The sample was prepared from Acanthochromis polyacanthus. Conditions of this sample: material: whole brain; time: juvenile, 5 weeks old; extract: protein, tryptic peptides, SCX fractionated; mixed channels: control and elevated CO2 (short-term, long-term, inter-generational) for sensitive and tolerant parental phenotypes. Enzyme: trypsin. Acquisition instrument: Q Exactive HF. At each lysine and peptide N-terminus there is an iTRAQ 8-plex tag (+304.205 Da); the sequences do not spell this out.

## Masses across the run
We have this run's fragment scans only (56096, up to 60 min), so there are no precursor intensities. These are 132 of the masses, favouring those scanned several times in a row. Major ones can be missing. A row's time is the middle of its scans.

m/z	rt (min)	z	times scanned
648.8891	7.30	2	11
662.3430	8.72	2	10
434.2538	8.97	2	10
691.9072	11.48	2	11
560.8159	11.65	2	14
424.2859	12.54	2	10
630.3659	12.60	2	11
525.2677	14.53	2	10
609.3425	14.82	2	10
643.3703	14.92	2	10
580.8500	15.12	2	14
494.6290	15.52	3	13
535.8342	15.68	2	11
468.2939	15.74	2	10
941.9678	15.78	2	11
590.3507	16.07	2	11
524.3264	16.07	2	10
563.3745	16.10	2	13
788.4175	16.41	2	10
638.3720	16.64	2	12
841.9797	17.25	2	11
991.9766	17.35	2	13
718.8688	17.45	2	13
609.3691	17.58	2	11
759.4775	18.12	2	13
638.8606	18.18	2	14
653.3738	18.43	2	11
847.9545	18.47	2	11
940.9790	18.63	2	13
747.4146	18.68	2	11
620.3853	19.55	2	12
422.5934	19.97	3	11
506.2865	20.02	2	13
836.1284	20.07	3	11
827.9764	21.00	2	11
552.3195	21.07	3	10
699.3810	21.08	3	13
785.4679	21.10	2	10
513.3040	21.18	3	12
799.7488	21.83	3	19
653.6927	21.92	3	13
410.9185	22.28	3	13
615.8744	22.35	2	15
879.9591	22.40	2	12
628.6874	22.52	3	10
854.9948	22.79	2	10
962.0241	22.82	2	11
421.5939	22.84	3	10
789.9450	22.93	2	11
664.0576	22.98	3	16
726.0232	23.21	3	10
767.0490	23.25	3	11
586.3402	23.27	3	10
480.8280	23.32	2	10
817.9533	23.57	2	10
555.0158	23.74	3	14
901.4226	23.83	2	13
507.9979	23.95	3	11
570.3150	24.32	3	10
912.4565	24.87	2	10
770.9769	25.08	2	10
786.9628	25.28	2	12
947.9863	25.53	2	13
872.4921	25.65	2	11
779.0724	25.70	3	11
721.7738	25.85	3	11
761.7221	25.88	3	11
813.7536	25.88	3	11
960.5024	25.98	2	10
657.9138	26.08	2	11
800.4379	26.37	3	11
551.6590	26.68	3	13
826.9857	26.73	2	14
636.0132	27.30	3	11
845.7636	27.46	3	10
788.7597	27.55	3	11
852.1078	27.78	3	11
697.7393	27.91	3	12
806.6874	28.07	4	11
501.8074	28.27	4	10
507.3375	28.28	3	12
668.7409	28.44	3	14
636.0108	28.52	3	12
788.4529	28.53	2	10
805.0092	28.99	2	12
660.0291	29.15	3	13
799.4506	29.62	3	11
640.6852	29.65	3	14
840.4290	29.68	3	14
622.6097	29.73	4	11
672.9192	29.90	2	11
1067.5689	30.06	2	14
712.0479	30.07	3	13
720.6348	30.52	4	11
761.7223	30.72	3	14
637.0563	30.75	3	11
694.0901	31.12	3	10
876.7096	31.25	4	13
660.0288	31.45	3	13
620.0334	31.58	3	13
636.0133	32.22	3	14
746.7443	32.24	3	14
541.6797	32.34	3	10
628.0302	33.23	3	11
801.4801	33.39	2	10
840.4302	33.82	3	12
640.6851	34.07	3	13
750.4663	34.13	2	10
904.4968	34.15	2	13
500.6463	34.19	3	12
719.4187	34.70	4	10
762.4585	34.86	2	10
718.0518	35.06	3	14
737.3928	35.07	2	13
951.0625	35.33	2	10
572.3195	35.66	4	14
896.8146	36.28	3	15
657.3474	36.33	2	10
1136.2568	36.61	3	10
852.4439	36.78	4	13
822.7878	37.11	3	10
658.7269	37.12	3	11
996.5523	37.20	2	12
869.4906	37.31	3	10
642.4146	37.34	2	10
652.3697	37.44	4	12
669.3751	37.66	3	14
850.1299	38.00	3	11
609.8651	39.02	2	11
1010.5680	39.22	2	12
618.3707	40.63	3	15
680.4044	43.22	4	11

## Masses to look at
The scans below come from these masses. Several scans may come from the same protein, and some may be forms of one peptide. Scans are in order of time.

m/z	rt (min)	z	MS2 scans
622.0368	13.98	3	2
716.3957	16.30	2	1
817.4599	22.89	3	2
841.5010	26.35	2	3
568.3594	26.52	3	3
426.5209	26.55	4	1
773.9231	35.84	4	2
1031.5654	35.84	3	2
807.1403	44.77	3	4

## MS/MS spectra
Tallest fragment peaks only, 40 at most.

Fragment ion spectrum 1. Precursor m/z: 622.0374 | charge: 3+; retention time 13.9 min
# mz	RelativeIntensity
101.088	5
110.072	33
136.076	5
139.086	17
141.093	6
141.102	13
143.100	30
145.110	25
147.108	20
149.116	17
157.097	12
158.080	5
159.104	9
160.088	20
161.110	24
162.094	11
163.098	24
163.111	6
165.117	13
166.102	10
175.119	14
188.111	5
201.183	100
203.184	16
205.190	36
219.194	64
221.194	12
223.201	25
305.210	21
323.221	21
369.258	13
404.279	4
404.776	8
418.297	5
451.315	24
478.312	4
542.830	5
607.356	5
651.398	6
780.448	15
Peptide matches:
1. KAFEEAEK - fairly high, 90%
Source protein: Transitional endoplasmic reticulum ATPase (A0A3Q1EVW8)
Fragment ions: y1+ 451.315 | intact tag 305.210 | y4+ 780.448 | b1++ 369.258 | b2++ 404.776 | y3+ 651.398 | b5++ 607.356 | b4++ 542.830 | b3++ 478.312

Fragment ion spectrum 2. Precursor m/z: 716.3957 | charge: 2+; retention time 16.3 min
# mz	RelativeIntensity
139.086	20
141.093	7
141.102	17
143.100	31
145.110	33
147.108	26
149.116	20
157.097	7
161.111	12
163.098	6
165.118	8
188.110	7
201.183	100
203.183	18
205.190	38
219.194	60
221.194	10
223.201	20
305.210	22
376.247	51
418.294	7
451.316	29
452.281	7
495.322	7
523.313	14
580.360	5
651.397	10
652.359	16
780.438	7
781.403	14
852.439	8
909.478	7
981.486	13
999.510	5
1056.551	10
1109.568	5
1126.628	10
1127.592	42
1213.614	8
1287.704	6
Relative to scan 1, the neutral mass is about 432.31 Da lighter. The peaks in common include that scan's y1+, y3+ and y4+.
Peptide matches:
1. AFEEAEK - fairly high, 90%
Source protein: Transitional endoplasmic reticulum ATPase (A0A3Q1EVW8)
Fragment ions: b1+ 376.247 | y1+ 451.316 | intact tag 305.210 | b3+ 652.359 | b2+ 523.313 | b4+ 781.403 | b6+ 981.486 | y3+ 651.397 | y6+ 1056.551 | b5+ 852.439 | y4+ 780.438 | y5+ 909.478 | a2+ 495.322 | y2+ 580.360

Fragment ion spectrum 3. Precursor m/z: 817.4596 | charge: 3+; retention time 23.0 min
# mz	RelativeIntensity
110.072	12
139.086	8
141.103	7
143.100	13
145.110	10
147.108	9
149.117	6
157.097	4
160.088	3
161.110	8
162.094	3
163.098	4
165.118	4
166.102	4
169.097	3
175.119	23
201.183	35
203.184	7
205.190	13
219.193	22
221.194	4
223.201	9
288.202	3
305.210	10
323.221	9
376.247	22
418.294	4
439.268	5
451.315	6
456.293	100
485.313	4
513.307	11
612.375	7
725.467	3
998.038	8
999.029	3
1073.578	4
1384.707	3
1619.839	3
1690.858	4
Peptide matches:
1. AHVIVMAATNRPNSIDPALR - fairly high, 90%
Source protein: Transitional endoplasmic reticulum ATPase (A0A3Q1EVW8)
Fragment ions: y4+ 456.293 | y1+ 175.119 | b1+ 376.247 | imm H 110.072 | b2+ 513.307 | intact tag 305.210 | b16++ 998.038 | b3+ 612.375 | PA-CO internal 141.103 | y4-NH3+ 439.268 | a2+ 485.313 | b18-NH3++ 1073.578 | y2+ 288.202 | PA internal 169.097 | b4+ 725.467

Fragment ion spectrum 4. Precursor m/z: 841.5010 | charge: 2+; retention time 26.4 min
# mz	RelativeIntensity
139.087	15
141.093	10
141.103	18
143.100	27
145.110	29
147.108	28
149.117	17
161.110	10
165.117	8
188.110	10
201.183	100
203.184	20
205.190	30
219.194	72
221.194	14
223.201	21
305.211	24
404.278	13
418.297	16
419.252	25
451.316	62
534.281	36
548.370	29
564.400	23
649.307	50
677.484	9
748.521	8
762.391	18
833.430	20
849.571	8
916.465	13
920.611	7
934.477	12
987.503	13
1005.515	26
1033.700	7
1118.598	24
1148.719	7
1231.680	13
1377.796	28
Peptide matches:
1. NDDLATAILK - high, 99%
Source protein: Transitional endoplasmic reticulum ATPase (A0A3Q1EVW8)
Fragment ions: y1+ 451.316 | b3+ 649.307 | b2+ 534.281 | b7+ 1005.515 | b1+ 419.252 | intact tag 305.211 | b8+ 1118.598 | y2+ 564.400 | b5+ 833.430 | b4+ 762.391 | b9+ 1231.680 | b7-H2O+ 987.503 | b6-H2O+ 916.465 | b6+ 934.477 | y3+ 677.484 | y5+ 849.571 | y4+ 748.521 | y8+ 1148.719 | y6+ 920.611

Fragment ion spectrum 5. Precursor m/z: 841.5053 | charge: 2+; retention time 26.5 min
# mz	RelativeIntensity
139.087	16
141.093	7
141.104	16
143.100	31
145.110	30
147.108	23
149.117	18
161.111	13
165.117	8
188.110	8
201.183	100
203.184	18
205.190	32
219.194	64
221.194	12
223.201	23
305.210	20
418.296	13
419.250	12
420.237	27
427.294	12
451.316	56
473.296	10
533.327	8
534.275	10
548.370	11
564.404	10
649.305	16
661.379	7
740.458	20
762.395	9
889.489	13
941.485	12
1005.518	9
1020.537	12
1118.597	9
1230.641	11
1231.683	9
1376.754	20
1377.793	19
Same precursor as scan 4 and at about the same time. Recurring here: that scan's b2+, b3+, b4+, b7+, b8+, b9+, y1+ and y2+.
Peptide matches:
1. NDDLATAILK - fairly high, 90%
Source protein: Transitional endoplasmic reticulum ATPase (A0A3Q1EVW8)
Fragment ions: y1+ 451.316 | intact tag 305.210 | b3+ 649.305 | b1+ 419.250 | b2+ 534.275 | y2+ 564.404 | b7+ 1005.518 | b8+ 1118.597 | b4+ 762.395 | b9+ 1231.683

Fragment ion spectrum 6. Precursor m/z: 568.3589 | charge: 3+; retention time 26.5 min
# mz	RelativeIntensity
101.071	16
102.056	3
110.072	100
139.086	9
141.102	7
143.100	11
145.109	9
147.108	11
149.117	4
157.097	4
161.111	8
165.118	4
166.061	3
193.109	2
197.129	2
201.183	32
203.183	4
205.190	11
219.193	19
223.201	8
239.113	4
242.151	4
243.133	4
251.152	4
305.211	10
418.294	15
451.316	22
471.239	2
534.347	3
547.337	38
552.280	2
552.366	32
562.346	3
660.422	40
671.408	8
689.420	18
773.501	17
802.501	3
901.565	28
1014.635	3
Peptide matches:
1. LEILQIHTK - high, 99%
Source protein: Transitional endoplasmic reticulum ATPase (A0A3Q1EVW8)
Fragment ions: imm H 110.072 | b3+ 660.422 | b2+ 547.337 | y2+ 552.366 | b5+ 901.565 | y1+ 451.316 | y3+ 689.420 | b4+ 773.501 | imm Q 101.071 | b1+ 418.294 | intact tag 305.211 | y3-H2O+ 671.408 | LQ internal 242.151 | EI internal 243.133 | HT internal 239.113 | b6+ 1014.635 | y4+ 802.501 | parent-H2O+++ 562.346 | y2-H2O+ 534.347 | imm E 102.056

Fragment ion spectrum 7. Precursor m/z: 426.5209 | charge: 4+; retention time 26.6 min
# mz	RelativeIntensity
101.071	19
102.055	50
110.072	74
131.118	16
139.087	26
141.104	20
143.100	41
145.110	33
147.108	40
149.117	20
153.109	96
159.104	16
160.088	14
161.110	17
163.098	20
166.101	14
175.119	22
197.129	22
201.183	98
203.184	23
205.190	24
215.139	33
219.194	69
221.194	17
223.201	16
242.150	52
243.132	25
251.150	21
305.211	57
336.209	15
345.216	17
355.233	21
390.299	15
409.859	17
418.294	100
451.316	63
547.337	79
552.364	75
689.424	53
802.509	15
The same neutral mass as scan 6, at another charge and at about the same time. The peaks in common include that scan's b1+, b2+, y1+, y2+, y3+ and y4+.
Peptide matches:
1. LEILQIHTK - high, 99%
Source protein: Transitional endoplasmic reticulum ATPase (A0A3Q1EVW8)
Fragment ions: b1+ 418.294 | b2+ 547.337 | y2+ 552.364 | imm H 110.072 | y1+ 451.316 | intact tag 305.211 | y3+ 689.424 | imm E 102.055 | ILQ internal 355.233 | imm Q 101.071 | y3++ 345.216 | y3-H2O++ 336.209 | a1+ 390.299 | y4+ 802.509

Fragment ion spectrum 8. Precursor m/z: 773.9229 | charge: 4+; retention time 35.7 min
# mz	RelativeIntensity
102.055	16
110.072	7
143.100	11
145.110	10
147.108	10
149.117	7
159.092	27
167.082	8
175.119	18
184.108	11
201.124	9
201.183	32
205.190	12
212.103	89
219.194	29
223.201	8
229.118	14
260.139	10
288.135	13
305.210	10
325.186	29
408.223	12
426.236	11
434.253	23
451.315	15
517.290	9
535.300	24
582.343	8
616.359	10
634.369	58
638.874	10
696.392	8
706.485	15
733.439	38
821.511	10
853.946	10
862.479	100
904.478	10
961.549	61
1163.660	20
Peptide matches:
1. ETVVEVPNITWEDIGGLDDVKR - high, 99%
Source protein: Transitional endoplasmic reticulum ATPase (A0A3Q1EVW8)
Fragment ions: b5+ 862.479 | PN internal 212.103 | b6+ 961.549 | b3+ 634.369 | b4+ 733.439 | PNI internal 325.186 | imm W 159.092 | b2+ 535.300 | b1+ 434.253 | y8+ 1163.660 | y1+ 175.119 | imm E 102.055 | y3+ 706.485 | VE internal 229.118 | TW internal 288.135 | PNIT internal 426.236 | PN-CO internal 184.108 | TW-CO internal 260.139 | y4+ 821.511 | b3-H2O+ 616.359 | y9++ 638.874 | y12++ 853.946 | intact tag 305.210 | y13++ 904.478 | b2-H2O+ 517.290 | TV internal 201.124 | y10++ 696.392 | y8++ 582.343

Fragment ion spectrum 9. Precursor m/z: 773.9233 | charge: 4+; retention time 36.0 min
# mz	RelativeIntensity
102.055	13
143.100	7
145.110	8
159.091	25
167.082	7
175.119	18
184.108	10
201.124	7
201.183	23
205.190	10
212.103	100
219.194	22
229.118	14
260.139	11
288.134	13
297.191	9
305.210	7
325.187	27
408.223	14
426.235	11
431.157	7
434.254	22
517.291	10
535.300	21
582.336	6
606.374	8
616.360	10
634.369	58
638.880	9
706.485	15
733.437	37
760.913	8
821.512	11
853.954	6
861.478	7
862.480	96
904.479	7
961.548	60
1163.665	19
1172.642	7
Same precursor as scan 8 and at about the same time. Recurring here: that scan's y1+, y3+, y4+, y8+, y8++, y9++, y12++ and y13++.
Peptide matches:
1. ETVVEVPNITWEDIGGLDDVKR - high, 99%
Source protein: Transitional endoplasmic reticulum ATPase (A0A3Q1EVW8)
Fragment ions: PN internal 212.103 | b5+ 862.480 | b6+ 961.548 | b3+ 634.369 | b4+ 733.437 | PNI internal 325.187 | imm W 159.091 | b1+ 434.254 | b2+ 535.300 | y8+ 1163.665 | y1+ 175.119 | y3+ 706.485 | VE internal 229.118 | TW internal 288.134 | imm E 102.055 | PNIT internal 426.235 | y4+ 821.512 | TW-CO internal 260.139 | b3-H2O+ 616.360 | b2-H2O+ 517.291 | PN-CO internal 184.108 | y9++ 638.880 | a3+ 606.374 | y11++ 760.913 | y13++ 904.479 | intact tag 305.210 | TV internal 201.124 | WED internal 431.157 | b8+ 1172.642 | y8++ 582.336 | y12++ 853.954

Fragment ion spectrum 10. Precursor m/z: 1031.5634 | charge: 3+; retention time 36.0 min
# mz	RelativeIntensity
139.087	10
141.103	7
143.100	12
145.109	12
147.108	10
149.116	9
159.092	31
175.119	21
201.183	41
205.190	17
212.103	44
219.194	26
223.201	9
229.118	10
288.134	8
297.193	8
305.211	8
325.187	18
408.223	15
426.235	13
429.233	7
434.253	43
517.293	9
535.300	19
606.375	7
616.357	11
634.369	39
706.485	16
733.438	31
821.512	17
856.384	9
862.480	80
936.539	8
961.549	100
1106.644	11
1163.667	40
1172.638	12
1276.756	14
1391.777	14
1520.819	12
Same neutral mass as scan 9, in a different charge state and at about the same time. Recurring here: scan 9's b4+, b5+, b6+, b8+, y1+, y3+, y4+ and y8+.
Peptide matches:
1. ETVVEVPNITWEDIGGLDDVKR - high, 99%
Source protein: Transitional endoplasmic reticulum ATPase (A0A3Q1EVW8)
Fragment ions: b6+ 961.549 | b5+ 862.480 | PN internal 212.103 | b1+ 434.253 | y8+ 1163.667 | b3+ 634.369 | imm W 159.092 | b4+ 733.438 | y1+ 175.119 | b2+ 535.300 | PNI internal 325.187 | y4+ 821.512 | y3+ 706.485 | y9+ 1276.756 | y10+ 1391.777 | PNIT internal 426.235 | b8+ 1172.638 | y11+ 1520.819 | y7+ 1106.644 | b3-H2O+ 616.357 | VE internal 229.118 | b2-H2O+ 517.293 | intact tag 305.211 | TW internal 288.134 | y5+ 936.539 | TVVE internal 429.233 | a3+ 606.375

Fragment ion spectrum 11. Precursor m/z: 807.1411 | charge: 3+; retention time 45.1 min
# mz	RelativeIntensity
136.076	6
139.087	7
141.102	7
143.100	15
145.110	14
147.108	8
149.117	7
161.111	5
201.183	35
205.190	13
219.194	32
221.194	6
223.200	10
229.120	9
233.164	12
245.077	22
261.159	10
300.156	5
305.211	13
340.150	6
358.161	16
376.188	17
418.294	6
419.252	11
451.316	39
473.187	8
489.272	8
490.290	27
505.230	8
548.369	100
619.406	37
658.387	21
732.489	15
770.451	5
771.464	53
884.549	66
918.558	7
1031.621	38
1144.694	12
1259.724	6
Peptide matches:
1. NAPAIIFIDELDAIAPK - high, 98%
Source protein: Transitional endoplasmic reticulum ATPase (A0A3Q1EVW8)
Fragment ions: y2+ 548.369 | b6+ 884.549 | b5+ 771.464 | y1+ 451.316 | b7+ 1031.621 | y3+ 619.406 | b2+ 490.290 | DE internal 245.077 | b4+ 658.387 | FID internal 376.188 | IDE internal 358.161 | y4+ 732.489 | intact tag 305.211 | IF-CO internal 233.164 | b8+ 1144.694 | b1+ 419.252 | IF internal 261.159 | ID internal 229.120 | FIDE internal 505.230 | IFID internal 489.272 | DELD internal 473.187 | y6+ 918.558 | IDE-H2O internal 340.150 | b9+ 1259.724 | LDA internal 300.156

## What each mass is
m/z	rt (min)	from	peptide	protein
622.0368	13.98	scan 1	KAFEEAEK	Transitional endoplasmic reticulum ATPase (A0A3Q1EVW8)
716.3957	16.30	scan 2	AFEEAEK	Transitional endoplasmic reticulum ATPase (A0A3Q1EVW8)
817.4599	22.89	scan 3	AHVIVMAATNRPNSIDPALR	Transitional endoplasmic reticulum ATPase (A0A3Q1EVW8)
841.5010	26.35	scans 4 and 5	NDDLATAILK	Transitional endoplasmic reticulum ATPase (A0A3Q1EVW8)
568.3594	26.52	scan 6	LEILQIHTK	Transitional endoplasmic reticulum ATPase (A0A3Q1EVW8)
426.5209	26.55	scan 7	LEILQIHTK	Transitional endoplasmic reticulum ATPase (A0A3Q1EVW8)
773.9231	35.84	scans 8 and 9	ETVVEVPNITWEDIGGLDDVKR	Transitional endoplasmic reticulum ATPase (A0A3Q1EVW8)
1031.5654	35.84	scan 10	ETVVEVPNITWEDIGGLDDVKR	Transitional endoplasmic reticulum ATPase (A0A3Q1EVW8)
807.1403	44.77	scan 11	NAPAIIFIDELDAIAPK	Transitional endoplasmic reticulum ATPase (A0A3Q1EVW8)

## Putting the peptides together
- Scans 1, 2, 3, 4, 5, 6, 7, 8, 9, 10 and 11: 7 peptides of Transitional endoplasmic reticulum ATPase (A0A3Q1EVW8). These scans cover residues 9-18, 288-312, 339-358, 378-386 and 466-487 of its 806 residues.